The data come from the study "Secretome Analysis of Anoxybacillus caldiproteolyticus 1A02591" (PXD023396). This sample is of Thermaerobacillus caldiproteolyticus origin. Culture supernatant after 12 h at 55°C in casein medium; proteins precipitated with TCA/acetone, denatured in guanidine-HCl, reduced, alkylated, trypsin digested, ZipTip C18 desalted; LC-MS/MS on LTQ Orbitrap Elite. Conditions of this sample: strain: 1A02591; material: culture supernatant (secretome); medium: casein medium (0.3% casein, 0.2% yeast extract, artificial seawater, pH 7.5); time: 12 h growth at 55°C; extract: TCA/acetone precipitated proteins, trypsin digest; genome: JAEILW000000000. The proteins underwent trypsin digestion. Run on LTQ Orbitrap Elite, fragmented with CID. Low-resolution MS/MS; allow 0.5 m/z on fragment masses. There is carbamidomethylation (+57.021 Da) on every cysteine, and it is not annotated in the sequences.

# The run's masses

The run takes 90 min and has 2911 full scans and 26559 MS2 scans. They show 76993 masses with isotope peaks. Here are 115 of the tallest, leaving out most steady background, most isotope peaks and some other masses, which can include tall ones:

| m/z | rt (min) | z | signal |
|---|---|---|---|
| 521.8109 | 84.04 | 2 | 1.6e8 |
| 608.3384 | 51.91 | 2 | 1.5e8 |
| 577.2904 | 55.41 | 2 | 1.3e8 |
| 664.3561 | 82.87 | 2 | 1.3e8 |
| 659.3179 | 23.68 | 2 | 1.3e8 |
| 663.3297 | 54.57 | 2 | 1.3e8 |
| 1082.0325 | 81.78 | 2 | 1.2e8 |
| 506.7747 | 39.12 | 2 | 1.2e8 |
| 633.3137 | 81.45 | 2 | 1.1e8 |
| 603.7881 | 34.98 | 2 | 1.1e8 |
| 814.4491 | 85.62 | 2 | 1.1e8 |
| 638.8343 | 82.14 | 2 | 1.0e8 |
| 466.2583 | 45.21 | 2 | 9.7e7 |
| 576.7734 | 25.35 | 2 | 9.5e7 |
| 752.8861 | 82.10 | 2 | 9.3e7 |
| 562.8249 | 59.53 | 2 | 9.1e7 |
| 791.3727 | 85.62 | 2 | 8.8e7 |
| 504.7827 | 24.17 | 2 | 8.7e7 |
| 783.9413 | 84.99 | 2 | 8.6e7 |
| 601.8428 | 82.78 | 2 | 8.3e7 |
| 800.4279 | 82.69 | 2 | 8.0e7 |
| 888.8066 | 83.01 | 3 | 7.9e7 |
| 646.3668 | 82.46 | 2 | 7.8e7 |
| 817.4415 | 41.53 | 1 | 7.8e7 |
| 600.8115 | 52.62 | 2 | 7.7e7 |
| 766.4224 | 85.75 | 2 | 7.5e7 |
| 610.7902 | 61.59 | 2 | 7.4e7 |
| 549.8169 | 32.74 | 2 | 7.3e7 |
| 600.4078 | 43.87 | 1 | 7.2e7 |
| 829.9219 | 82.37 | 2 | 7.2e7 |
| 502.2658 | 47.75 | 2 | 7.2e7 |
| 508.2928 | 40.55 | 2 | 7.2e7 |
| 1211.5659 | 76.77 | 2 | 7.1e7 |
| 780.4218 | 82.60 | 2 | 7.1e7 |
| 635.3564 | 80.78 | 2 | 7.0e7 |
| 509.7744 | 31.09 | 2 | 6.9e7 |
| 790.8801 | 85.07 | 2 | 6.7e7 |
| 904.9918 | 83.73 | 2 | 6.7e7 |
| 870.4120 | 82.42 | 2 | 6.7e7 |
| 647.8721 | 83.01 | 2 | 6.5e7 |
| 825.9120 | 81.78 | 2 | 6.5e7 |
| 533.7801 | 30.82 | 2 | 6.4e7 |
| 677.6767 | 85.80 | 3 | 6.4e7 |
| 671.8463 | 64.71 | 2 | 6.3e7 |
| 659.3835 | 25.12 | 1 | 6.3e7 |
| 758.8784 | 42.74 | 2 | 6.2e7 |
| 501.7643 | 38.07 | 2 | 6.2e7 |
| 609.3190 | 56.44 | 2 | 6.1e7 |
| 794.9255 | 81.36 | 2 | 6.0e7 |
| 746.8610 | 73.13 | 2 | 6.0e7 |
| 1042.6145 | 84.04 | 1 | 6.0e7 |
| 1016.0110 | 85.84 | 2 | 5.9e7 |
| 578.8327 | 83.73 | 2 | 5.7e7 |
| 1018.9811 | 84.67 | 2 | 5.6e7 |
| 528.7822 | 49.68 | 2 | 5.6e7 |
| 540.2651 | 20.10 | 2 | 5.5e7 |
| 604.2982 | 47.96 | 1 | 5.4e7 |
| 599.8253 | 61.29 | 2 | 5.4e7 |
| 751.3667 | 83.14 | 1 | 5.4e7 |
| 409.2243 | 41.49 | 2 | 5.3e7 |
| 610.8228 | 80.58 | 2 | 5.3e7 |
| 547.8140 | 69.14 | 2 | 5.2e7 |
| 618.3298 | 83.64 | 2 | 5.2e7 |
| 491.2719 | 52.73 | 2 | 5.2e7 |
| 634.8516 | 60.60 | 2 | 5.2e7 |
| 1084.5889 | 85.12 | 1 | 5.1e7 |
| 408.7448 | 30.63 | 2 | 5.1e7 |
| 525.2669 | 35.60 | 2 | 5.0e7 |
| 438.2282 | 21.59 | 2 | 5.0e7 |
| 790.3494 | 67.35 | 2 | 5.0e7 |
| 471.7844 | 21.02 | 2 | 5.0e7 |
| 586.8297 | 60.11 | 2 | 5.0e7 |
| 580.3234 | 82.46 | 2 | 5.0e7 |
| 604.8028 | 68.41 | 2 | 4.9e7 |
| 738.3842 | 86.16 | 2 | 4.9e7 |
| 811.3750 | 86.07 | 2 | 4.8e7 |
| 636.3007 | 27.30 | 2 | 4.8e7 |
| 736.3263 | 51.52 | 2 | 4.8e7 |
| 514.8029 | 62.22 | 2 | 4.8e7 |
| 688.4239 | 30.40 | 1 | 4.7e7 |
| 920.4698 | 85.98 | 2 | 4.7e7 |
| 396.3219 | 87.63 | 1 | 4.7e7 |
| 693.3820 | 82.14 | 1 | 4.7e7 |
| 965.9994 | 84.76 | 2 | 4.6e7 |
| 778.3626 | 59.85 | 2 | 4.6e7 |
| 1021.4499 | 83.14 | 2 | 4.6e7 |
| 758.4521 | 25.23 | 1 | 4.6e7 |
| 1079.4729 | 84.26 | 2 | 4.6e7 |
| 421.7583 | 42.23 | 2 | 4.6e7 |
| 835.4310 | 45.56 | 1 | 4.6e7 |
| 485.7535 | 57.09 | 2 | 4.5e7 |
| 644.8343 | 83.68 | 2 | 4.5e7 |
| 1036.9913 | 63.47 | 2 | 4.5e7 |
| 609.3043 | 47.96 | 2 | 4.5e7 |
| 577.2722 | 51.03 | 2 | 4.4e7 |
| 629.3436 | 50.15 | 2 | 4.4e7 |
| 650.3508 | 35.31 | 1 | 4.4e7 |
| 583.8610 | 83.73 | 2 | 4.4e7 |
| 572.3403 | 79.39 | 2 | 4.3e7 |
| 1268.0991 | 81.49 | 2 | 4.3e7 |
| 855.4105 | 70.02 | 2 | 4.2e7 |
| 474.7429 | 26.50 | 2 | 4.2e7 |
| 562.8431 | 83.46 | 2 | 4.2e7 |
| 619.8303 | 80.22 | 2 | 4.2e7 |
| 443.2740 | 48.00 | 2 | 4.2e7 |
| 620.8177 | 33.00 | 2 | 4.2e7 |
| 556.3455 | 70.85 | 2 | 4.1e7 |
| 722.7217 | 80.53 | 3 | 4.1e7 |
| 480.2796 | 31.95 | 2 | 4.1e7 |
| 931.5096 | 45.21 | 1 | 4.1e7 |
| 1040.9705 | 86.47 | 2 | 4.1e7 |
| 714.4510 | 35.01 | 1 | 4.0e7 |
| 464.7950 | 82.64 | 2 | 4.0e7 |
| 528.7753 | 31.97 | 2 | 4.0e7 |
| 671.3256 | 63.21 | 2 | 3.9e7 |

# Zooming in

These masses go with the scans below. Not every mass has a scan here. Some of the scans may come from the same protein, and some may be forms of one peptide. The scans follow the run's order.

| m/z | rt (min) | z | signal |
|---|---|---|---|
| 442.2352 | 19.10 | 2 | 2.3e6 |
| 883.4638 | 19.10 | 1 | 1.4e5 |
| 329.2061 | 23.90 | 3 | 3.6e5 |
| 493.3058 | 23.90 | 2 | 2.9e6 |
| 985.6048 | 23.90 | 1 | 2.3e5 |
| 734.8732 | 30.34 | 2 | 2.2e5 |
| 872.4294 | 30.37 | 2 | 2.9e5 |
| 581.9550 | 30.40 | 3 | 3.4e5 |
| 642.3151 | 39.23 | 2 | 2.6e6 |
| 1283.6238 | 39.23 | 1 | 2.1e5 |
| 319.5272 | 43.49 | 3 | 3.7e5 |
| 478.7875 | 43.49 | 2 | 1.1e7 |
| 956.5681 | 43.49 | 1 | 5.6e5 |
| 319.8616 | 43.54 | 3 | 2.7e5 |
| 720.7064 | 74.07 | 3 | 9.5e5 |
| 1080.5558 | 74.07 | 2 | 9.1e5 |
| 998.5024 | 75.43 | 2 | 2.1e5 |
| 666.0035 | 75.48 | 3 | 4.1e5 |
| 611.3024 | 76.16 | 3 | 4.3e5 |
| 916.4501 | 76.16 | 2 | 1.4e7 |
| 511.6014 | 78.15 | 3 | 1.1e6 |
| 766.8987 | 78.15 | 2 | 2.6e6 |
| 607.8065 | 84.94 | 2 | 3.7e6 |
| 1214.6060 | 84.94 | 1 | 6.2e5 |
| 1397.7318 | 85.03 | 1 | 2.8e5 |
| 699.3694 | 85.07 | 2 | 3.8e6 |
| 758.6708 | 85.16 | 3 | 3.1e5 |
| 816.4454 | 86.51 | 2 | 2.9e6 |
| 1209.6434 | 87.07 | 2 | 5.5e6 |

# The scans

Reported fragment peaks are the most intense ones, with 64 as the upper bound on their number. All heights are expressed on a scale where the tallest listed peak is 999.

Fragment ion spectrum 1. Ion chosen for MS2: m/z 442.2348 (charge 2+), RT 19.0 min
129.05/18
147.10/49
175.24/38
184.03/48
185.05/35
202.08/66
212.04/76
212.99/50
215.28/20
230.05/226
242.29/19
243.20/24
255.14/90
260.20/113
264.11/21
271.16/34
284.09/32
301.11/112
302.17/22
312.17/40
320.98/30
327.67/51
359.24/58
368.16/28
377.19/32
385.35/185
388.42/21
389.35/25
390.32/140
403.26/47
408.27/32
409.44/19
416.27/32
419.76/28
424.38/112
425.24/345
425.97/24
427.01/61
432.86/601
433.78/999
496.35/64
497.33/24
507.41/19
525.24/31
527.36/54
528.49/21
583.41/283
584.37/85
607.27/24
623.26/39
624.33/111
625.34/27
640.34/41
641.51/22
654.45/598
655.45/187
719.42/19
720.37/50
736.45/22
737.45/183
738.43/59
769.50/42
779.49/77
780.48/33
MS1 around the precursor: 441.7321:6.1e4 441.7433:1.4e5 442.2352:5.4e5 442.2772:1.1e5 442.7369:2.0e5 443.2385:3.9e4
Peak labels: 147.10 y1, 260.20 y2, 359.24 y3, 496.35 y4, 583.41 y5, 654.45 y6, 769.50 y7, 385.35 y7 2+, 230.05 b2, 301.11 b3, 525.24 b5, 624.33 b6, 737.45 b7, 242.29 y2-H2O, 243.20 y2-NH3, 212.04 b2-H2O, 284.09 b3-NH3, 607.27 b6-NH3, 719.42 b7-H2O, 720.37 b7-NH3, 202.08 a2, 432.86 precursor-H2O 2+, 584.37 y5 13C, 625.34 b6 13C, 655.45 y6 13C, 738.43 b7 13C
Peptide call: NDASHVIK (99%)
Protein: Peptide/nickel transport system substrate-binding protein (HNR31_003347, A0A7V9Z9G4, Thermaerobacillus caldiproteolyticus)

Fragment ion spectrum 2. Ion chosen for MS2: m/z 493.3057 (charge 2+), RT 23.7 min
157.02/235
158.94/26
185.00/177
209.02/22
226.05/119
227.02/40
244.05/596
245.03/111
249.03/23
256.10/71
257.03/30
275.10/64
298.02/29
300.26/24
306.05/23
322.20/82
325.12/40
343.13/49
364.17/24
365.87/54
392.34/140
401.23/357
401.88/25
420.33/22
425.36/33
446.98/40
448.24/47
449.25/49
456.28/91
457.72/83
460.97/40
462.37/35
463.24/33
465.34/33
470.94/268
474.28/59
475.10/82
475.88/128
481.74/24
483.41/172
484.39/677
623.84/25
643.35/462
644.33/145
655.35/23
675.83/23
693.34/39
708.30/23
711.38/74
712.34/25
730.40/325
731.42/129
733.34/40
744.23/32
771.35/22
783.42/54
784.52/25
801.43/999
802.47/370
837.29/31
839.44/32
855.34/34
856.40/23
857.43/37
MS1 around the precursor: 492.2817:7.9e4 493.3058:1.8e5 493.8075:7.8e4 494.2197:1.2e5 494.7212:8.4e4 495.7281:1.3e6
Peak labels: 275.10 y2, 643.35 y6, 322.20 y6 2+, 730.40 y7, 801.43 y8, 401.23 y8 2+, 457.72 y9 2+, 185.00 b2, 256.10 b3, 343.13 b4, 711.38 b8, 839.44 b9, 783.42 y8-H2O, 392.34 y8-H2O 2+, 325.12 b4-H2O, 693.34 b8-H2O, 157.02 a2, 484.39 precursor-H2O 2+, 644.33 y6 13C, 731.42 y7 13C, 784.52 y8-H2O 13C, 802.47 y8 13C
Peptide call: AIASPTAVKK (99%)
Protein: Peptide/nickel transport system substrate-binding protein (HNR31_003347, A0A7V9Z9G4, Thermaerobacillus caldiproteolyticus)

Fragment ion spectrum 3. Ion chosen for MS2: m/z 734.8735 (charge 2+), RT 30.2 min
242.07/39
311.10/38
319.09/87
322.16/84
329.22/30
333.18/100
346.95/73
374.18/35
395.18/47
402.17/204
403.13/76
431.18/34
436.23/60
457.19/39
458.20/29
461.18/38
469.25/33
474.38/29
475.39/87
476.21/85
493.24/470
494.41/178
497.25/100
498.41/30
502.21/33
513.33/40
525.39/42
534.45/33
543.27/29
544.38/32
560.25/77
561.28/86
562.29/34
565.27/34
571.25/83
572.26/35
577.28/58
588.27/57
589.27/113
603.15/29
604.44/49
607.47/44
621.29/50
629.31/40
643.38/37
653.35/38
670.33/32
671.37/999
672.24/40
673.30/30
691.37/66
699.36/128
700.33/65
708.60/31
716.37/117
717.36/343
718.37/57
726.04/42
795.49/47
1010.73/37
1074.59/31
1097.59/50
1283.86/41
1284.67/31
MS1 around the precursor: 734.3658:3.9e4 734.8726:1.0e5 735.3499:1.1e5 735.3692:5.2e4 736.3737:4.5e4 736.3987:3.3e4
Peak labels: 395.18 y3, 607.47 y5, 708.60 y6, 795.49 y7, 1097.59 y10, 1074.59 b11, 589.27 y5-H2O, 691.37 y6-NH3, 431.18 a5, 497.25 y9-H2O 2+ or y9-NH3 2+
Peptide call: GKGESSQSTLVYGR (90%)
Protein: Peptide/nickel transport system substrate-binding protein (HNR31_003347, A0A7V9Z9G4, Thermaerobacillus caldiproteolyticus)

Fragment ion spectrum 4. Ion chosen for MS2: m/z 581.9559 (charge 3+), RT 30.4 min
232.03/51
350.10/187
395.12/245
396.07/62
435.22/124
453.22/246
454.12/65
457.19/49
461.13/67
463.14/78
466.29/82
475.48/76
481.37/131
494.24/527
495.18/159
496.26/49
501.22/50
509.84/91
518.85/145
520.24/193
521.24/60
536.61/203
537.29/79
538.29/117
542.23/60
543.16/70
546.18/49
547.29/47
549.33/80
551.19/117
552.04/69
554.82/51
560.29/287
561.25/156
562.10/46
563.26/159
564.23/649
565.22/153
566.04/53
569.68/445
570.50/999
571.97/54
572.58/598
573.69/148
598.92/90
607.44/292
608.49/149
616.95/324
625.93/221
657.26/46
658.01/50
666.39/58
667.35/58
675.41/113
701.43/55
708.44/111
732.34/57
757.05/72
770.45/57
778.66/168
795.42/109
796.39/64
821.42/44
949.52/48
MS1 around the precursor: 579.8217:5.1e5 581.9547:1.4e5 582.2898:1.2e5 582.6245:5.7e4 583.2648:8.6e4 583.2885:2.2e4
Compared with scan 3, the neutral mass is about 275.11 Da heavier. The peaks in common include scan 3's y3, y5, y6 and y7.
Peak labels: 232.03 y2, 395.12 y3, 494.24 y4, 607.44 y5, 708.44 y6, 795.42 y7, 549.33 y10 2+, 778.66 y15 2+, 461.13 b5, 821.42 b9, 949.52 b10, 475.48 b10 2+, 518.85 b11 2+, 569.68 b12 2+, 625.93 b13 2+, 675.41 b14 2+, 757.05 b15 2+, 501.22 b6-NH3, 466.29 b10-H2O 2+, 509.84 b11-H2O 2+, 560.29 b12-H2O 2+, 616.95 b13-H2O 2+, 396.07 y3 13C, 495.18 y4 13C, 608.49 y5 13C, 796.39 y7 13C
Peptide call: TSSGKGESSQSTLVYGR (99%)
Protein: Peptide/nickel transport system substrate-binding protein (HNR31_003347, A0A7V9Z9G4, Thermaerobacillus caldiproteolyticus)

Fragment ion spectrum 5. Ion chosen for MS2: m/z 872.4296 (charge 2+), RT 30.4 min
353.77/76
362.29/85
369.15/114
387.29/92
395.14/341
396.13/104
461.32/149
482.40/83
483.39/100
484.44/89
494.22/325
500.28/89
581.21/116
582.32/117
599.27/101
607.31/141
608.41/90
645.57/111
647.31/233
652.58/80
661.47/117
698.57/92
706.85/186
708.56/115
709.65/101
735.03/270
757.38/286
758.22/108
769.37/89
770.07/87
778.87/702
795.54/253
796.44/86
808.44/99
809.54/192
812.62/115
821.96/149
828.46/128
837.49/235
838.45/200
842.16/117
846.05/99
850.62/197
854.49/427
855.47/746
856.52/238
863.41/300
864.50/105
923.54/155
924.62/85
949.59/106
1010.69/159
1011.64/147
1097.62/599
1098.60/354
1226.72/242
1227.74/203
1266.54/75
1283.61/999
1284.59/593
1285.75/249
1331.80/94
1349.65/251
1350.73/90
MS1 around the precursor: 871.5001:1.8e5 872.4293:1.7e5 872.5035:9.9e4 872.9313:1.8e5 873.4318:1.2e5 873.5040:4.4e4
The same neutral mass as scan 4, in a different charge state and at about the same time. Shared peaks include that scan's b5, b10, y3, y4, y5, y6, y7 and y15 2+.
Peak labels: 395.14 y3, 494.22 y4, 607.31 y5, 708.56 y6, 795.54 y7, 923.54 y8, 1010.69 y9, 1097.62 y10, 1226.72 y11, 1283.61 y12, 735.03 y14 2+, 778.87 y15 2+, 821.96 y16 2+, 461.32 b5, 647.31 b7, 949.59 b10, 1349.65 b14, 1266.54 y12-NH3, 500.28 b6-H2O, 863.41 precursor-H2O 2+, 396.13 y3 13C, 796.44 y7 13C, 924.62 y8 13C, 1098.60 y10 13C, 1227.74 y11 13C, 1284.59 y12 13C, 1350.73 b14 13C
Peptide call: TSSGKGESSQSTLVYGR (99%)
Protein: Peptide/nickel transport system substrate-binding protein (HNR31_003347, A0A7V9Z9G4, Thermaerobacillus caldiproteolyticus)

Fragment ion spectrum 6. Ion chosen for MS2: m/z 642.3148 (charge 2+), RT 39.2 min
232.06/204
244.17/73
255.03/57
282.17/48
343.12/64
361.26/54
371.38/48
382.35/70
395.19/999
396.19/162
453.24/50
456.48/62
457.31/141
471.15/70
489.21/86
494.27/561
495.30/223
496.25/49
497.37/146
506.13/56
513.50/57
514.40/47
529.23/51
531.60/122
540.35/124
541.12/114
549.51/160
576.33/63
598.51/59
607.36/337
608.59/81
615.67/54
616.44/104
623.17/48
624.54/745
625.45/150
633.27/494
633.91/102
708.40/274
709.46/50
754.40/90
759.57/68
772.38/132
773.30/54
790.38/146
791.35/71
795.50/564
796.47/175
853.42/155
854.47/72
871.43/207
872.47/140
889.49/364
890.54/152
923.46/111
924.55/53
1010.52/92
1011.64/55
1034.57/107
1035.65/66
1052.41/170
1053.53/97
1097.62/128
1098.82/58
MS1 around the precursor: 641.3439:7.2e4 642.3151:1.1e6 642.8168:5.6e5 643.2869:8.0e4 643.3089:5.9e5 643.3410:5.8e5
Against scan 3, this peptide measures about 185.12 Da lighter. Recurring here: that scan's y3, y5, y6, y7 and y10. Shifted by that mass: scan 3's b11 to 889.49 (b9 here).
Peak labels: 232.06 y2, 395.19 y3, 494.27 y4, 607.36 y5, 708.40 y6, 795.50 y7, 923.46 y8, 1010.52 y9, 1097.62 y10, 549.51 y10 2+, 361.26 b4, 489.21 b5, 576.33 b6, 790.38 b8, 889.49 b9, 1052.41 b10, 343.12 b4-H2O, 471.15 b5-H2O, 772.38 b8-H2O, 871.43 b9-H2O, 1034.57 b10-H2O, 633.27 precursor-H2O 2+, 396.19 y3 13C, 495.30 y4 13C, 709.46 y6 13C, 791.35 b8 13C, 796.47 y7 13C, 872.47 b9-H2O 13C, 890.54 b9 13C, 924.55 y8 13C, 1011.64 y9 13C, 1035.65 b10-H2O 13C, 1053.53 b10 13C
Peptide call: GESSQSTLVYGR (99%)
Protein: Peptide/nickel transport system substrate-binding protein (HNR31_003347, A0A7V9Z9G4, Thermaerobacillus caldiproteolyticus)

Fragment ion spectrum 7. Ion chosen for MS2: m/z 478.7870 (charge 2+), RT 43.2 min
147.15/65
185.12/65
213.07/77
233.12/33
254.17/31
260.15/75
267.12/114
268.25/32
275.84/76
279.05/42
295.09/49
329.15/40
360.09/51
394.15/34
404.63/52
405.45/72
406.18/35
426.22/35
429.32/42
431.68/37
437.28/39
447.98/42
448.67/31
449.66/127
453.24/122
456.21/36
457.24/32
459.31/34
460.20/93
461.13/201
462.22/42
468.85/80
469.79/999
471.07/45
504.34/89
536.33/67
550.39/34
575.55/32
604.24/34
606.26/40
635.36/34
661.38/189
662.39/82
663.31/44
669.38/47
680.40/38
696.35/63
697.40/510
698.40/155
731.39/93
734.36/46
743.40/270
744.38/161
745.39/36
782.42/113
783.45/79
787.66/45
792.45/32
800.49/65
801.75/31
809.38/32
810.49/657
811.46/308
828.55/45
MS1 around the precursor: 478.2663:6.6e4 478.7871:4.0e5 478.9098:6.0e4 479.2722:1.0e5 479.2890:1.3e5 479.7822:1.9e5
Peak labels: 147.15 y1, 260.15 y2, 504.34 y4, 800.49 y7, 254.17 b2, 453.24 b4, 550.39 b5, 697.40 b6, 810.49 b7, 680.40 b6-NH3, 792.45 b7-H2O, 669.38 a6, 782.42 a7 or y7-H2O, 469.79 precursor-H2O 2+, 698.40 b6 13C, 811.46 b7 13C
Peptide call: RPQAPFLK (99%)
Protein: Peptide/nickel transport system substrate-binding protein (HNR31_003347, A0A7V9Z9G4, Thermaerobacillus caldiproteolyticus)

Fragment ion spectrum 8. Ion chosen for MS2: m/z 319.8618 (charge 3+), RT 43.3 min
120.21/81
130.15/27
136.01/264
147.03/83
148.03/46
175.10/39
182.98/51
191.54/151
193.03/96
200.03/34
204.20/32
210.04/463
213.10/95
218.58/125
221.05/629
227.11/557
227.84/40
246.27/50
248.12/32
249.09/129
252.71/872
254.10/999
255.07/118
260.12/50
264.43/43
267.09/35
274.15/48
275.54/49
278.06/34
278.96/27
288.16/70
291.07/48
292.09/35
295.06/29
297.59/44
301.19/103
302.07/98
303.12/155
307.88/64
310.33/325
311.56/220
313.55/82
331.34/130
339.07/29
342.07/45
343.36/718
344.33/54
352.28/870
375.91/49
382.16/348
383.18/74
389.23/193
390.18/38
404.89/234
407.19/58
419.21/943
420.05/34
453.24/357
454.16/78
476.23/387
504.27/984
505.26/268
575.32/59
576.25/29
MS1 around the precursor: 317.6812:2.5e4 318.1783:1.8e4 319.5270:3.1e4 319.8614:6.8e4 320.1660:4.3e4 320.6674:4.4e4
Peak labels: 147.03 y1, 260.12 y2, 407.19 y3, 504.27 y4, 252.71 y4 2+, 575.32 y5, 288.16 y5 2+, 352.28 y6 2+, 254.10 b2, 382.16 b3, 191.54 b3 2+, 453.24 b4, 227.11 b4 2+, 389.23 y3-H2O, 313.55 precursor-H2O 3+, 120.21 immonium F, 383.18 b3 13C, 454.16 b4 13C, 505.26 y4 13C, 576.25 y5 13C
Peptide call: RPQAPFLK with an M+1 precursor (99%)
Protein: Peptide/nickel transport system substrate-binding protein (HNR31_003347, A0A7V9Z9G4, Thermaerobacillus caldiproteolyticus)

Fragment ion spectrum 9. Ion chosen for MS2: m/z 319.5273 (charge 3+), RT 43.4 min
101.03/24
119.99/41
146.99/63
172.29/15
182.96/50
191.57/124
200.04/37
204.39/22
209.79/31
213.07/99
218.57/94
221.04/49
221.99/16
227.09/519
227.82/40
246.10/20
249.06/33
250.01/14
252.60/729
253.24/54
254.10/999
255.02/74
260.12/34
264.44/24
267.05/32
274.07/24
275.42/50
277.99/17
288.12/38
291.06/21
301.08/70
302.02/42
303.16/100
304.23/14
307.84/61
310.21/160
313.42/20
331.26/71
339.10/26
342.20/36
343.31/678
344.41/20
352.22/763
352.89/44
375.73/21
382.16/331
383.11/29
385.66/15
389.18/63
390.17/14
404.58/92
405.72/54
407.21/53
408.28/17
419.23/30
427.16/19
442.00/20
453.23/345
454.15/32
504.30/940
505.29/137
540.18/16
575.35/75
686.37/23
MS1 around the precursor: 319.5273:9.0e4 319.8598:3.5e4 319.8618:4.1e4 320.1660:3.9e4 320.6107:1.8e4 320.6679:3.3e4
Same neutral mass as scan 7, in a different charge state and at about the same time. Recurring here: scan 7's b2, b4, y1, y2 and y4.
Peak labels: 146.99 y1, 260.12 y2, 407.21 y3, 504.30 y4, 252.60 y4 2+, 575.35 y5, 288.12 y5 2+, 352.22 y6 2+, 254.10 b2, 382.16 b3, 191.57 b3 2+, 453.23 b4, 227.09 b4 2+, 389.18 y3-H2O, 218.57 b4-NH3 2+ or b4-H2O 2+, 119.99 immonium F, 383.11 b3 13C, 390.17 y3-H2O 13C, 408.28 y3 13C, 454.15 b4 13C, 505.29 y4 13C
Peptide call: RPQAPFLK (99%)
Protein: Peptide/nickel transport system substrate-binding protein (HNR31_003347, A0A7V9Z9G4, Thermaerobacillus caldiproteolyticus)

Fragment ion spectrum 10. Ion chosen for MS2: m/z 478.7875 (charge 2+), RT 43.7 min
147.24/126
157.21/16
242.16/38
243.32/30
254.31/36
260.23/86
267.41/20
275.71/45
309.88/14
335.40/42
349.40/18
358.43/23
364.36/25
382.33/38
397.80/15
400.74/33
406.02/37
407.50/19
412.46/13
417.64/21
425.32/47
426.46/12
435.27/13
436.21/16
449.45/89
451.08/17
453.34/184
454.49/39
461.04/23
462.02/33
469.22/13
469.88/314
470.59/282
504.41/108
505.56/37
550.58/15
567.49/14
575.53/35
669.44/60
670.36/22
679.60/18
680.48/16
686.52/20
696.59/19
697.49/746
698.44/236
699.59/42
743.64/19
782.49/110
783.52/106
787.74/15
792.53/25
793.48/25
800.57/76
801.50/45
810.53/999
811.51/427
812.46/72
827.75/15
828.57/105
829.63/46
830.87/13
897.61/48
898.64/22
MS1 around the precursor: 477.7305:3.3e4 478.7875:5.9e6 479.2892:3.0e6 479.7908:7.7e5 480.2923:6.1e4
The same neutral mass as scan 9, in a different charge state and at about the same time. The peaks in common include that scan's b2, b3, b4, y1, y2, y4 and y5.
Peak labels: 147.24 y1, 260.23 y2, 504.41 y4, 575.53 y5, 800.57 y7, 254.31 b2, 382.33 b3, 453.34 b4, 697.49 b6, 810.53 b7, 364.36 b3-H2O, 792.53 b7-H2O, 793.48 b7-NH3, 425.32 a4, 669.44 a6, 782.49 y7-H2O or a7, 469.88 precursor-H2O 2+, 454.49 b4 13C, 505.56 y4 13C, 698.44 b6 13C, 801.50 y7 13C, 811.51 b7 13C
Peptide call: RPQAPFLK (99%)
Protein: Peptide/nickel transport system substrate-binding protein (HNR31_003347, A0A7V9Z9G4, Thermaerobacillus caldiproteolyticus)

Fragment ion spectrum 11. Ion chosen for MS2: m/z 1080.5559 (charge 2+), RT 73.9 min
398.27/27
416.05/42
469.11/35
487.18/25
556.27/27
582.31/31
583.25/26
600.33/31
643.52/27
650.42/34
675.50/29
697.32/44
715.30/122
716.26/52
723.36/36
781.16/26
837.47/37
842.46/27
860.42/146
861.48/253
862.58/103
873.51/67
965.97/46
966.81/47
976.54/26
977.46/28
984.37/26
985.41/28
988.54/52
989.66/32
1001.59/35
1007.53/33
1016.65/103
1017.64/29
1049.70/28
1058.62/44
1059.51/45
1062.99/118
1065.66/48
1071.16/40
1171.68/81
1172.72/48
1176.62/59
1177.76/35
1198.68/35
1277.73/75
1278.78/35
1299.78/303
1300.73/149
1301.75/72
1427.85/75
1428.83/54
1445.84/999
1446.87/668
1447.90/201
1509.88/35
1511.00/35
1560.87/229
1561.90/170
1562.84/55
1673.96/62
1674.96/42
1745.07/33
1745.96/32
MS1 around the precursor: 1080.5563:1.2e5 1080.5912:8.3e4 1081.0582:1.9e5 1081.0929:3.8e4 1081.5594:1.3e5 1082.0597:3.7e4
Peak labels: 675.50 y6, 861.48 y8, 976.54 y9, 1176.62 y11, 1277.73 y12, 1445.84 y14, 1560.87 y15, 1673.96 y16, 837.47 y16 2+, 1745.07 y17, 487.18 b6, 600.33 b7, 715.30 b8, 984.37 b11, 1299.78 b14, 1059.51 y10-H2O, 1427.85 y14-H2O, 398.27 b5-H2O, 582.31 b7-H2O, 697.32 b8-H2O, 1065.66 b12-H2O, 716.26 b8 13C, 862.58 y8 13C, 1177.76 y11 13C, 1278.78 y12 13C, 1300.73 b14 13C, 1446.87 y14 13C, 1561.90 y15 13C, 1674.96 y16 13C, 1745.96 y17 13C
Peptide call: GGDSVALDPATVTDGESLKVTK (99%)
Protein: Peptide/nickel transport system substrate-binding protein (HNR31_003347, A0A7V9Z9G4, Thermaerobacillus caldiproteolyticus)

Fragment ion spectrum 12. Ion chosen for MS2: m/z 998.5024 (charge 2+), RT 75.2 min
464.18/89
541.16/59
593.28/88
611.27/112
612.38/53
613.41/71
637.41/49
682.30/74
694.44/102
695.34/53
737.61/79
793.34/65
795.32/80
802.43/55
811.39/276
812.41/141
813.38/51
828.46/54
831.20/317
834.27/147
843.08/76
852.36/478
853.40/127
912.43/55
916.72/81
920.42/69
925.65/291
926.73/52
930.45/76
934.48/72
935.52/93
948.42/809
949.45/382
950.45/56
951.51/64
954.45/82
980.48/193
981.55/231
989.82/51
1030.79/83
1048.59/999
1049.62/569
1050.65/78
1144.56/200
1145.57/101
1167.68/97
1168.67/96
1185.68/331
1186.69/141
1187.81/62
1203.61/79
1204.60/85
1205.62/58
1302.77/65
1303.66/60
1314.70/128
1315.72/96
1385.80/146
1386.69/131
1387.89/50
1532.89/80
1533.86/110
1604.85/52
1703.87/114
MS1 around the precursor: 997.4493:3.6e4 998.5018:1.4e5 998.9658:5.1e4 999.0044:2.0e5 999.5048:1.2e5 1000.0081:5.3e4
Peak labels: 637.41 y5, 694.44 y6, 795.32 y7, 852.36 y8, 951.51 y9, 1048.59 y10, 1185.68 y11, 1314.70 y12, 1385.80 y13, 1532.89 y14, 831.20 y15 2+, 464.18 b4, 611.27 b5, 682.30 b6, 811.39 b7, 948.42 b8, 1144.56 b10, 1302.77 b12, 802.43 b15 2+, 925.65 b17 2+, 934.48 y9-NH3, 1167.68 y11-H2O, 593.28 b5-H2O, 793.34 b7-H2O, 930.45 b8-H2O, 920.42 a8, 612.38 b5 13C, 695.34 y6 13C, 812.41 b7 13C, 853.40 y8 13C, 949.45 b8 13C, 1049.62 y10 13C, 1145.57 b10 13C, 1186.69 y11 13C, 1303.66 b12 13C, 1315.72 y12 13C, 1386.69 y13 13C
Peptide call: YGDKFAEHPVGTGPFVFK (99%)
Protein: Peptide/nickel transport system substrate-binding protein (HNR31_003347, A0A7V9Z9G4, Thermaerobacillus caldiproteolyticus)

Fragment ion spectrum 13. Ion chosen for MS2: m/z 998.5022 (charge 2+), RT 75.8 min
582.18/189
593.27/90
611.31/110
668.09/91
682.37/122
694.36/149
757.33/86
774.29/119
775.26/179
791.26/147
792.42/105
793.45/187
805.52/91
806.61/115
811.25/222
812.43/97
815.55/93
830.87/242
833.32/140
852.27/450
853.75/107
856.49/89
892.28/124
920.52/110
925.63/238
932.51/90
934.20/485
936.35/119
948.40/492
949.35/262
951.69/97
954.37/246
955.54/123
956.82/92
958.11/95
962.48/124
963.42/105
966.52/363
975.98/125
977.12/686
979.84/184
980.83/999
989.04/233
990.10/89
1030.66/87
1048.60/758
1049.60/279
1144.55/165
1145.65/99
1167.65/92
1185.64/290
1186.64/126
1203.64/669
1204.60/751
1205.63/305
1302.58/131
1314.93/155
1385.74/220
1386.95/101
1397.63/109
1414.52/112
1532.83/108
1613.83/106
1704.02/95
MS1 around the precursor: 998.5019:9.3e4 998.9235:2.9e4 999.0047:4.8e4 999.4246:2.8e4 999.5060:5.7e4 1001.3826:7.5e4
Same precursor as scan 12. Shared peaks include that scan's b10, b12, b17 2+, y6, y10, y11, y13 and y14.
Peak labels: 694.36 y6, 1048.60 y10, 1185.64 y11, 1385.74 y13, 1532.83 y14, 611.31 b5, 682.37 b6, 811.25 b7, 948.40 b8, 1144.55 b10, 1302.58 b12, 925.63 b17 2+, 1167.65 y11-H2O, 593.27 b5-H2O, 793.45 b7-H2O, 920.52 a8, 852.27 y8 or b16 2+, 812.43 b7 13C, 949.35 b8 13C, 1049.60 y10 13C, 1145.65 b10 13C, 1186.64 y11 13C
Peptide call: YGDKFAEHPVGTGPFVFK (99%)
Protein: Peptide/nickel transport system substrate-binding protein (HNR31_003347, A0A7V9Z9G4, Thermaerobacillus caldiproteolyticus)

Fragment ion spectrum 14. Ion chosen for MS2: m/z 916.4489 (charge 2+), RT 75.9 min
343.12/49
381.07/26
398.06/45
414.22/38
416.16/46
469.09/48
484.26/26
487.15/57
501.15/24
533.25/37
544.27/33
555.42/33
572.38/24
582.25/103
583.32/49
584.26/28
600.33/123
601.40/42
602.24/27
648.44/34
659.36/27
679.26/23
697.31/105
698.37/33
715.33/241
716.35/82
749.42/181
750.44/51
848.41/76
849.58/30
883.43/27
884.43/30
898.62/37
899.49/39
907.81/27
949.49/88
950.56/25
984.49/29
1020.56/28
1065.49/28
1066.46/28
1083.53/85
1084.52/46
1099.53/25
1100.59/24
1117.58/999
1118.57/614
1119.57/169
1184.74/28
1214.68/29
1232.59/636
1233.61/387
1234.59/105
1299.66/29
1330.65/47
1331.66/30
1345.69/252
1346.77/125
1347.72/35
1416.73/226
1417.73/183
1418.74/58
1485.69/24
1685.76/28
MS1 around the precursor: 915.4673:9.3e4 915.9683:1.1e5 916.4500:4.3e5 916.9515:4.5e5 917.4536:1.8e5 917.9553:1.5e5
Compared with scan 11, the neutral mass is about 328.21 Da lighter. The peaks in common include scan 11's b6, b7, b8, b11 and b14. Shifted by that mass: scan 11's y8 to 533.25 (y5 here), y9 to 648.44 (y6 here), y11 to 848.41 (y8 here), y12 to 949.49 (y9 here), y14 to 1117.58 (y11 here).
Peak labels: 533.25 y5, 648.44 y6, 749.42 y7, 848.41 y8, 949.49 y9, 1020.56 y10, 1117.58 y11, 1232.59 y12, 1345.69 y13, 1416.73 y14, 416.16 b5, 487.15 b6, 600.33 b7, 715.33 b8, 883.43 b10, 984.49 b11, 1083.53 b12, 1299.66 b14, 1485.69 b16, 1685.76 b18, 1099.53 y11-H2O, 1214.68 y12-H2O, 582.25 b7-H2O, 697.31 b8-H2O, 1065.49 b12-H2O, 572.38 a7, 601.40 b7 13C, 698.37 b8-H2O 13C, 716.35 b8 13C, 750.44 y7 13C, 849.58 y8 13C, 950.56 y9 13C, 1084.52 b12 13C, 1118.57 y11 13C, 1233.61 y12 13C, 1346.77 y13 13C, 1417.73 y14 13C
Peptide call: GGDSVALDPATVTDGESLK (99%)
Protein: Peptide/nickel transport system substrate-binding protein (HNR31_003347, A0A7V9Z9G4, Thermaerobacillus caldiproteolyticus)

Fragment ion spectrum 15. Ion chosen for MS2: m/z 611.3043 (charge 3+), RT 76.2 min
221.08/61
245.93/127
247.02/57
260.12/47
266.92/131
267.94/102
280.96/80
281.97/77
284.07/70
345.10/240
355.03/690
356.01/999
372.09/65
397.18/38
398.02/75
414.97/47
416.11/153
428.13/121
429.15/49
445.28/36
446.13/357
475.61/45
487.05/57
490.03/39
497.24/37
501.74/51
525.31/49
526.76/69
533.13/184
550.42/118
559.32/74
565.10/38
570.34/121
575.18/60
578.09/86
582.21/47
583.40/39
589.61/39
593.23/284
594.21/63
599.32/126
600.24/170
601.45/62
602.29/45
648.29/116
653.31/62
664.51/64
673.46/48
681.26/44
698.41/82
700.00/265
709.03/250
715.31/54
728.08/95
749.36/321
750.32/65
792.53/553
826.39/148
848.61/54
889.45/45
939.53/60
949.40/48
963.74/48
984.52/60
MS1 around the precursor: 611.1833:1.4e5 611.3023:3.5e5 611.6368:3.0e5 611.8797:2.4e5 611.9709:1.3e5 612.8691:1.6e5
The same neutral mass as scan 14, in a different charge state and at about the same time. Shared peaks include scan 14's b5, b7, b8, b11, y6, y7 and y9.
Peak labels: 260.12 y2, 648.29 y6, 749.36 y7, 949.40 y9, 559.32 y11 2+, 673.46 y13 2+, 709.03 y14 2+, 416.11 b5, 600.24 b7, 715.31 b8, 984.52 b11, 593.23 b13 2+, 550.42 y11-H2O 2+, 700.00 y14-H2O 2+, 582.21 b7-H2O, 533.13 y5 or b12-H2O 2+, 750.32 y7 13C
Peptide call: GGDSVALDPATVTDGESLK (99%)
Protein: Peptide/nickel transport system substrate-binding protein (HNR31_003347, A0A7V9Z9G4, Thermaerobacillus caldiproteolyticus)

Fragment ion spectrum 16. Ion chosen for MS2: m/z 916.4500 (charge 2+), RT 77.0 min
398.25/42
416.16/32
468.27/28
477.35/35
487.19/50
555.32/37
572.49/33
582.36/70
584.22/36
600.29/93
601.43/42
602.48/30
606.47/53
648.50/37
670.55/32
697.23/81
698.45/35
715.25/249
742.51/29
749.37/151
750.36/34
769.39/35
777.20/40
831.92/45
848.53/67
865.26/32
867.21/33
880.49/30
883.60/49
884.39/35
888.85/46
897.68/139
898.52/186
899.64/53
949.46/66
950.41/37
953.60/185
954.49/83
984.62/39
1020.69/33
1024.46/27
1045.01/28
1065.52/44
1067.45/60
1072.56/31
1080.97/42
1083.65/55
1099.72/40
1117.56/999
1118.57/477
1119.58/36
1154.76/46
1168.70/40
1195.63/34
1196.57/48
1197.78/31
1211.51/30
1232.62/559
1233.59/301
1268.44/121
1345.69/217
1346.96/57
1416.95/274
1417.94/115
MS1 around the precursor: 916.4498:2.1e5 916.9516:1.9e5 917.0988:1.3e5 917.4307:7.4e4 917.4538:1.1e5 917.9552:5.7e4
Same precursor as scan 14. Recurring here: that scan's b8, b12, y7, y8, y9, y11, y12 and y13.
Peak labels: 749.37 y7, 848.53 y8, 949.46 y9, 1117.56 y11, 1232.62 y12, 1345.69 y13, 416.16 b5, 487.19 b6, 600.29 b7, 715.25 b8, 1083.65 b12, 398.25 b5-H2O, 582.36 b7-H2O, 697.23 b8-H2O, 1065.52 b12-H2O, 601.43 b7 13C, 750.36 y7 13C, 950.41 y9 13C, 1118.57 y11 13C, 1233.59 y12 13C
Peptide call: GGDSVALDPATVTDGESLK (99%)
Protein: Peptide/nickel transport system substrate-binding protein (HNR31_003347, A0A7V9Z9G4, Thermaerobacillus caldiproteolyticus)

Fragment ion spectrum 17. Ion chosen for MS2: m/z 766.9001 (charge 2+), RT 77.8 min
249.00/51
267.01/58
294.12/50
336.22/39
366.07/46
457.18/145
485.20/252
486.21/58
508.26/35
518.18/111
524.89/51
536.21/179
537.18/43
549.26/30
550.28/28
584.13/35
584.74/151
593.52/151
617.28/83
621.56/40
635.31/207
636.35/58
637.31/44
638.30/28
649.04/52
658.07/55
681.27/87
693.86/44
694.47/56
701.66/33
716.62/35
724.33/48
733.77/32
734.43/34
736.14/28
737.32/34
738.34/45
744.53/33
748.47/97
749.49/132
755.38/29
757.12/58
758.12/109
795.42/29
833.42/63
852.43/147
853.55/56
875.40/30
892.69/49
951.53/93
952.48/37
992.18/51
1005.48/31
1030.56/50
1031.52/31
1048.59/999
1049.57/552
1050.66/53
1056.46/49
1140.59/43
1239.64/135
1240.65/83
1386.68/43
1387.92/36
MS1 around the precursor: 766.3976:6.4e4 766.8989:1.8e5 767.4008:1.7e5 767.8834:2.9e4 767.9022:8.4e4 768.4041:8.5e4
Against scan 13, the neutral mass is about 463.20 Da lighter. The peaks in common include that scan's y6 and y10. Shifted by that mass: that scan's b8 to 485.20 (b4 here), b10 to 681.27 (b6 here).
Peak labels: 294.12 y2, 694.47 y6, 795.42 y7, 852.43 y8, 951.53 y9, 1048.59 y10, 524.89 y10 2+, 593.52 y11 2+, 485.20 b4, 681.27 b6, 738.34 b7, 1140.59 b11, 1239.64 b12, 1386.68 b13, 1030.56 y10-H2O, 457.18 a4, 758.12 precursor-H2O 2+, 486.21 b4 13C, 853.55 y8 13C, 952.48 y9 13C, 1049.57 y10 13C, 1240.65 b12 13C
Peptide call: FAEHPVGTGPFVFK (99%)
Protein: Peptide/nickel transport system substrate-binding protein (HNR31_003347, A0A7V9Z9G4, Thermaerobacillus caldiproteolyticus)

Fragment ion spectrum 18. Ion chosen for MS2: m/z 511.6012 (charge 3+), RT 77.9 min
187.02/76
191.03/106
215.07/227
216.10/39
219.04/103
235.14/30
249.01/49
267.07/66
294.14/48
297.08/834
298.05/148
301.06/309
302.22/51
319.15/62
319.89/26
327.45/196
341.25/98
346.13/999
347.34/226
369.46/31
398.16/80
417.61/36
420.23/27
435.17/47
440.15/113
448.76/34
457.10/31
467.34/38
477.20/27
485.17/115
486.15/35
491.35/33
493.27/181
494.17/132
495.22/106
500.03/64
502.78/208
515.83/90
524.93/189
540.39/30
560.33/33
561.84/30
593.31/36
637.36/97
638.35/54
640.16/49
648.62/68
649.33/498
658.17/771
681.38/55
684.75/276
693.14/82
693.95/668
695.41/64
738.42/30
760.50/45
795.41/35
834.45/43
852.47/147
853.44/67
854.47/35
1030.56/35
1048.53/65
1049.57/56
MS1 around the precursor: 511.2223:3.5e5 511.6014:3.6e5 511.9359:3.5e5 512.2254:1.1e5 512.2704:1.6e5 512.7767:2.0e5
Same neutral mass as scan 17, in a different charge state and at about the same time. Recurring here: scan 17's b6, b7, y2, y7, y8, y10, y10 2+ and y11 2+.
Peak labels: 294.14 y2, 540.39 y4, 637.36 y5, 319.15 y5 2+, 795.41 y7, 398.16 y7 2+, 852.47 y8, 1048.53 y10, 524.93 y10 2+, 593.31 y11 2+, 658.17 y12 2+, 219.04 b2, 485.17 b4, 681.38 b6, 341.25 b6 2+, 738.42 b7, 420.23 b8 2+, 448.76 b9 2+, 693.95 b13 2+, 834.45 y8-H2O, 1030.56 y10-H2O, 515.83 y10-H2O 2+, 191.03 a2, 440.15 b9-H2O 2+ or b9-NH3 2+, 649.33 y12-H2O 2+ or y12-NH3 2+, 486.15 b4 13C, 853.44 y8 13C
Peptide call: FAEHPVGTGPFVFK (99%)
Protein: Peptide/nickel transport system substrate-binding protein (HNR31_003347, A0A7V9Z9G4, Thermaerobacillus caldiproteolyticus)

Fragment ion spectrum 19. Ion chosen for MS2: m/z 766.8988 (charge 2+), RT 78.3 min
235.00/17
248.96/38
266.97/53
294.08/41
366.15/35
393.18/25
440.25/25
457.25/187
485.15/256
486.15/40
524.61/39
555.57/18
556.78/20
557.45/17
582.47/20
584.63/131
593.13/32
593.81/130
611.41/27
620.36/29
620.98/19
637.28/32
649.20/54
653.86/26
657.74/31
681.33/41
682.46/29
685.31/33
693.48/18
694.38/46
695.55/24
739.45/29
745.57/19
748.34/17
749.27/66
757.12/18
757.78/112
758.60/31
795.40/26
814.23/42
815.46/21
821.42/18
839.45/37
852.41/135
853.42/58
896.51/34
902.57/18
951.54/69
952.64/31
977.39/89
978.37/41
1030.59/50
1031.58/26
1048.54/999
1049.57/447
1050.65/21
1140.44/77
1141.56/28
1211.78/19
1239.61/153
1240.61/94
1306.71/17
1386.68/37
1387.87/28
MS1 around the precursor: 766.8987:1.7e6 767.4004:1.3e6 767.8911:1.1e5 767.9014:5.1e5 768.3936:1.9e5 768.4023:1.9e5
Same neutral mass as scan 18, in a different charge state and at about the same time. The peaks in common include that scan's b4, b6, y2, y5, y7, y8, y10 and y11 2+.
Peak labels: 294.08 y2, 393.18 y3, 637.28 y5, 694.38 y6, 795.40 y7, 852.41 y8, 951.54 y9, 1048.54 y10, 593.81 y11 2+, 485.15 b4, 681.33 b6, 839.45 b8, 896.51 b9, 1140.44 b11, 1239.61 b12, 1386.68 b13, 1030.59 y10-H2O, 821.42 b8-H2O, 457.25 a4, 757.78 precursor-H2O 2+, 486.15 b4 13C, 695.55 y6 13C, 853.42 y8 13C, 952.64 y9 13C, 1049.57 y10 13C, 1141.56 b11 13C, 1240.61 b12 13C, 1387.87 b13 13C
Peptide call: FAEHPVGTGPFVFK (99%)
Protein: Peptide/nickel transport system substrate-binding protein (HNR31_003347, A0A7V9Z9G4, Thermaerobacillus caldiproteolyticus)

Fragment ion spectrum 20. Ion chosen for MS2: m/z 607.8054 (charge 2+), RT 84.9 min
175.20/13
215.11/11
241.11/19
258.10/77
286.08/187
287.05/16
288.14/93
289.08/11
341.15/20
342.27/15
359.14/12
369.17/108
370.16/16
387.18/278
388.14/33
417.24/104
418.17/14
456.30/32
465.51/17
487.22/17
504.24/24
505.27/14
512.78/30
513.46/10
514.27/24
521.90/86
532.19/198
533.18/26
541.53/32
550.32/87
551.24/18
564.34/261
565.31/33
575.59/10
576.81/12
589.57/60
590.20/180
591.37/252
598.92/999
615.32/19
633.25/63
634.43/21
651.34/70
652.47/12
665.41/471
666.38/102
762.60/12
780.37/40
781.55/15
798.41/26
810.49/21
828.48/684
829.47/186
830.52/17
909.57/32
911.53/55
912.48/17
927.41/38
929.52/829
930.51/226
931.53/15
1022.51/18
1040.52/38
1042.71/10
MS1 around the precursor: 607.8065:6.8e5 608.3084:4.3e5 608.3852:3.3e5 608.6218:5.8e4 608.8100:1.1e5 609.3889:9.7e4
Peak labels: 288.14 y2, 417.24 y3, 564.34 y4, 665.41 y5, 828.48 y6, 929.52 y7, 521.90 y8 2+, 286.08 b3, 387.18 b4, 550.32 b5, 651.34 b6, 798.41 b7, 927.41 b8, 1040.52 b9, 810.49 y6-H2O, 911.53 y7-H2O, 456.30 y7-H2O 2+, 512.78 y8-H2O 2+, 369.17 b4-H2O, 532.19 b5-H2O, 633.25 b6-H2O, 780.37 b7-H2O, 909.57 b8-H2O, 258.10 a3, 598.92 precursor-H2O 2+, 370.16 b4-H2O 13C, 388.14 b4 13C, 418.17 y3 13C, 533.18 b5-H2O 13C, 551.24 b5 13C, 565.31 y4 13C, 634.43 b6-H2O 13C, 652.47 b6 13C, 666.38 y5 13C, 781.55 b7-H2O 13C, 829.47 y6 13C, 930.51 y7 13C
Peptide call: DGLTYTFELR (99%)
Protein: Peptide/nickel transport system substrate-binding protein (HNR31_003347, A0A7V9Z9G4, Thermaerobacillus caldiproteolyticus)

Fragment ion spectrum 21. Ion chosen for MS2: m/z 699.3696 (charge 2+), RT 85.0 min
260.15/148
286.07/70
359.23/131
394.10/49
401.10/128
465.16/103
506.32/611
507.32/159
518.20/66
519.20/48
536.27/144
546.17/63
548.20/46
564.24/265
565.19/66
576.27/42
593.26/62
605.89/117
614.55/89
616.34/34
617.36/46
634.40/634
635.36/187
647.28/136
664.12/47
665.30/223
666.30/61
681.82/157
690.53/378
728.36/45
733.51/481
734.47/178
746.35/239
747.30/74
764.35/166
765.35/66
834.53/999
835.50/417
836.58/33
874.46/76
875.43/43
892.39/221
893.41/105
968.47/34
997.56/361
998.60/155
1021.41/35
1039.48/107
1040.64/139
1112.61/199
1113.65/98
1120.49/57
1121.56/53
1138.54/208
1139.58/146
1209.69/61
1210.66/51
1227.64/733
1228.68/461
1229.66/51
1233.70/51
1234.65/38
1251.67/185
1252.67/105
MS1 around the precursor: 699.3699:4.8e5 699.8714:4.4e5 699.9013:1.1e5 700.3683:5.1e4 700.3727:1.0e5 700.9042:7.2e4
Peak labels: 260.15 y2, 359.23 y3, 506.32 y4, 634.40 y5, 733.51 y6, 834.53 y7, 997.56 y8, 1112.61 y9, 1227.64 y10, 614.55 y10 2+, 286.07 b3, 401.10 b4, 564.24 b5, 665.30 b6, 764.35 b7, 892.39 b8, 1039.48 b9, 1138.54 b10, 1251.67 b11, 616.34 y5-H2O, 617.36 y5-NH3, 1209.69 y10-H2O, 546.17 b5-H2O, 647.28 b6-H2O, 746.35 b7-H2O, 874.46 b8-H2O, 1021.41 b9-H2O, 1120.49 b10-H2O, 1233.70 b11-H2O, 536.27 a5, 690.53 precursor-H2O 2+, 507.32 y4 13C, 565.19 b5 13C, 635.36 y5 13C, 666.30 b6 13C, 734.47 y6 13C, 747.30 b7-H2O 13C, 765.35 b7 13C, 835.50 y7 13C, 893.41 b8 13C, 998.60 y8 13C, 1113.65 y9 13C, 1139.58 b10 13C, 1228.68 y10 13C, 1252.67 b11 13C
Peptide call: AVDDYTVQFVLK (99%)
Protein: Peptide/nickel transport system substrate-binding protein (HNR31_003347, A0A7V9Z9G4, Thermaerobacillus caldiproteolyticus)

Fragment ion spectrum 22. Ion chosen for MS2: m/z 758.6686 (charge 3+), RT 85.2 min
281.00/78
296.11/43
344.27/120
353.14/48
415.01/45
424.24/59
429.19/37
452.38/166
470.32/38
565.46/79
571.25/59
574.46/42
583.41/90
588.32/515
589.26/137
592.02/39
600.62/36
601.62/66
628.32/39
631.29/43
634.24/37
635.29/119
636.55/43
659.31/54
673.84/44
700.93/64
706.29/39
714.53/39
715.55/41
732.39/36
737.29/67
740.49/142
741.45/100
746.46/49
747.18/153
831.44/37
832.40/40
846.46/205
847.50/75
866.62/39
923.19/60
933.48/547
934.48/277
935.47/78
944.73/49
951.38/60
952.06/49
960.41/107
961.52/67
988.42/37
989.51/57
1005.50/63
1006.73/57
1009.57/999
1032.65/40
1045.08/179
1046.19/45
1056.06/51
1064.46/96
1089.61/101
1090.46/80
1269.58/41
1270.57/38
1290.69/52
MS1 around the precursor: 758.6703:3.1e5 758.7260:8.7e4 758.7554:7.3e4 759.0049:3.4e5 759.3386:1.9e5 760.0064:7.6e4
Peak labels: 424.24 y4, 571.25 y5, 846.46 y8, 1009.57 y9, 1269.58 y11, 635.29 y11 2+, 923.19 y16 2+, 951.38 y17 2+, 1005.50 b9, 1064.46 b19 2+, 988.42 b9-NH3, 847.50 y8 13C, 1270.57 y11 13C
Peptide call: WAN(deam)GNADKFPYYGSMFGGYK (35%) or WANGN(deam)ADKFPYYGSMFGGYK (20%)
Protein: Peptide/nickel transport system substrate-binding protein (HNR31_003347, A0A7V9Z9G4, Thermaerobacillus caldiproteolyticus), if the peptide is right

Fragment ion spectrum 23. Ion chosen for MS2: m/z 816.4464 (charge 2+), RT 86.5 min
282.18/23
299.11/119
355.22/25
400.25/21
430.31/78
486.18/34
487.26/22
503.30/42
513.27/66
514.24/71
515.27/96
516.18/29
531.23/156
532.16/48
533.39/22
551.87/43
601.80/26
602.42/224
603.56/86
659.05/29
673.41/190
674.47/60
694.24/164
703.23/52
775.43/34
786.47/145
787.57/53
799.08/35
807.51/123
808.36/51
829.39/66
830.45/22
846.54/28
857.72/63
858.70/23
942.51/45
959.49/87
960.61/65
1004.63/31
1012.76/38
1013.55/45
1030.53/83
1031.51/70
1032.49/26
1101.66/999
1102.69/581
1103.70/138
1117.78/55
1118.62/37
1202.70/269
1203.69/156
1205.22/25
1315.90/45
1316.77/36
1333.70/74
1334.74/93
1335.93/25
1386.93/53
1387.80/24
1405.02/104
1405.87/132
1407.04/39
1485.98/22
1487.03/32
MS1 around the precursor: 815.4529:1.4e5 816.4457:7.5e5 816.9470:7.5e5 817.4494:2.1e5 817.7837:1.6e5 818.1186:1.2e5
Peak labels: 515.27 y5, 602.42 y6, 673.41 y7, 786.47 y8, 1004.63 y10, 1101.66 y11, 1202.70 y12, 601.80 y12 2+, 1333.70 y13, 299.11 b3, 430.31 b4, 531.23 b5, 775.43 b7, 846.54 b8, 959.49 b9, 1030.53 b10, 400.25 y4-H2O, 282.18 b3-NH3, 513.27 b5-H2O, 514.24 b5-NH3, 829.39 b8-NH3, 942.51 b9-NH3, 1013.55 b10-NH3, 503.30 a5, 807.51 precursor-H2O 2+, 516.18 y5 13C, 532.16 b5 13C, 603.56 y6 13C, 674.47 y7 13C, 787.57 y8 13C, 830.45 b8-NH3 13C, 960.61 b9 13C, 1102.69 y11 13C, 1203.69 y12 13C
Peptide call: NIAMTPFAIASPTAVK (99%)
Protein: Peptide/nickel transport system substrate-binding protein (HNR31_003347, A0A7V9Z9G4, Thermaerobacillus caldiproteolyticus)

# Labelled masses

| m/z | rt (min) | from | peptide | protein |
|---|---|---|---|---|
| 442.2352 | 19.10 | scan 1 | NDASHVIK | Peptide/nickel transport system substrate-binding protein (A0A7V9Z9G4) |
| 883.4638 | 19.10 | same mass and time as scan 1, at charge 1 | NDASHVIK | Peptide/nickel transport system substrate-binding protein (A0A7V9Z9G4) |
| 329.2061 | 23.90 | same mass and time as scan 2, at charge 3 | AIASPTAVKK | Peptide/nickel transport system substrate-binding protein (A0A7V9Z9G4) |
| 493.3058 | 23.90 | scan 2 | AIASPTAVKK | Peptide/nickel transport system substrate-binding protein (A0A7V9Z9G4) |
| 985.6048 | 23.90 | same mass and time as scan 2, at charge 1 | AIASPTAVKK | Peptide/nickel transport system substrate-binding protein (A0A7V9Z9G4) |
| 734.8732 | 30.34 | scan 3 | GKGESSQSTLVYGR | Peptide/nickel transport system substrate-binding protein (A0A7V9Z9G4) |
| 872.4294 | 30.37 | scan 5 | TSSGKGESSQSTLVYGR | Peptide/nickel transport system substrate-binding protein (A0A7V9Z9G4) |
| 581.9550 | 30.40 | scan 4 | TSSGKGESSQSTLVYGR | Peptide/nickel transport system substrate-binding protein (A0A7V9Z9G4) |
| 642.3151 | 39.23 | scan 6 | GESSQSTLVYGR | Peptide/nickel transport system substrate-binding protein (A0A7V9Z9G4) |
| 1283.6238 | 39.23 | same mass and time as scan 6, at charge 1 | GESSQSTLVYGR | Peptide/nickel transport system substrate-binding protein (A0A7V9Z9G4) |
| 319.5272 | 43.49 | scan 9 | RPQAPFLK | Peptide/nickel transport system substrate-binding protein (A0A7V9Z9G4) |
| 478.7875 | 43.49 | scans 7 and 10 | RPQAPFLK | Peptide/nickel transport system substrate-binding protein (A0A7V9Z9G4) |
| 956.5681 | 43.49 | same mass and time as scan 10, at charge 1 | RPQAPFLK | Peptide/nickel transport system substrate-binding protein (A0A7V9Z9G4) |
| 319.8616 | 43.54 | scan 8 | RPQAPFLK with an M+1 precursor | Peptide/nickel transport system substrate-binding protein (A0A7V9Z9G4) |
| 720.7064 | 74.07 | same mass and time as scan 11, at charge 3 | GGDSVALDPATVTDGESLKVTK | Peptide/nickel transport system substrate-binding protein (A0A7V9Z9G4) |
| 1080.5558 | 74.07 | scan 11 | GGDSVALDPATVTDGESLKVTK | Peptide/nickel transport system substrate-binding protein (A0A7V9Z9G4) |
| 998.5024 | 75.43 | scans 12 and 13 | YGDKFAEHPVGTGPFVFK | Peptide/nickel transport system substrate-binding protein (A0A7V9Z9G4) |
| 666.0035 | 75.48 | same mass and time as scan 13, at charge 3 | YGDKFAEHPVGTGPFVFK | Peptide/nickel transport system substrate-binding protein (A0A7V9Z9G4) |
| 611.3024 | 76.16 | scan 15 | GGDSVALDPATVTDGESLK | Peptide/nickel transport system substrate-binding protein (A0A7V9Z9G4) |
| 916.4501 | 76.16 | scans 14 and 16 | GGDSVALDPATVTDGESLK | Peptide/nickel transport system substrate-binding protein (A0A7V9Z9G4) |
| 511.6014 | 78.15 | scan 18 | FAEHPVGTGPFVFK | Peptide/nickel transport system substrate-binding protein (A0A7V9Z9G4) |
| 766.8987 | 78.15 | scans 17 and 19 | FAEHPVGTGPFVFK | Peptide/nickel transport system substrate-binding protein (A0A7V9Z9G4) |
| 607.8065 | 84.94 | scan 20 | DGLTYTFELR | Peptide/nickel transport system substrate-binding protein (A0A7V9Z9G4) |
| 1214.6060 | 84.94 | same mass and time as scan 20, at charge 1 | DGLTYTFELR | Peptide/nickel transport system substrate-binding protein (A0A7V9Z9G4) |
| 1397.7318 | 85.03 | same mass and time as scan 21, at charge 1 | AVDDYTVQFVLK | Peptide/nickel transport system substrate-binding protein (A0A7V9Z9G4) |
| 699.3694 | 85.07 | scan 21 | AVDDYTVQFVLK | Peptide/nickel transport system substrate-binding protein (A0A7V9Z9G4) |
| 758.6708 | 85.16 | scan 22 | WAN(deam)GNADKFPYYGSMFGGYK (only a guess) | Peptide/nickel transport system substrate-binding protein (A0A7V9Z9G4), if the peptide is right |
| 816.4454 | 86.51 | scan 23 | NIAMTPFAIASPTAVK | Peptide/nickel transport system substrate-binding protein (A0A7V9Z9G4) |
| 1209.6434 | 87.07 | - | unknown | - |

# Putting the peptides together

- Scans 1, 2, 3, 4, 5, 6, 7, 8, 9, 10, 11, 12, 13, 14, 15, 16, 17, 18, 19, 20, 21 and 23: 13 peptides of Peptide/nickel transport system substrate-binding protein (HNR31_003347, A0A7V9Z9G4, Thermaerobacillus caldiproteolyticus). These scans cover residues 29-67, 96-105, 148-155 and 159-213 of its 532 residues. Scan 22 may belong here too.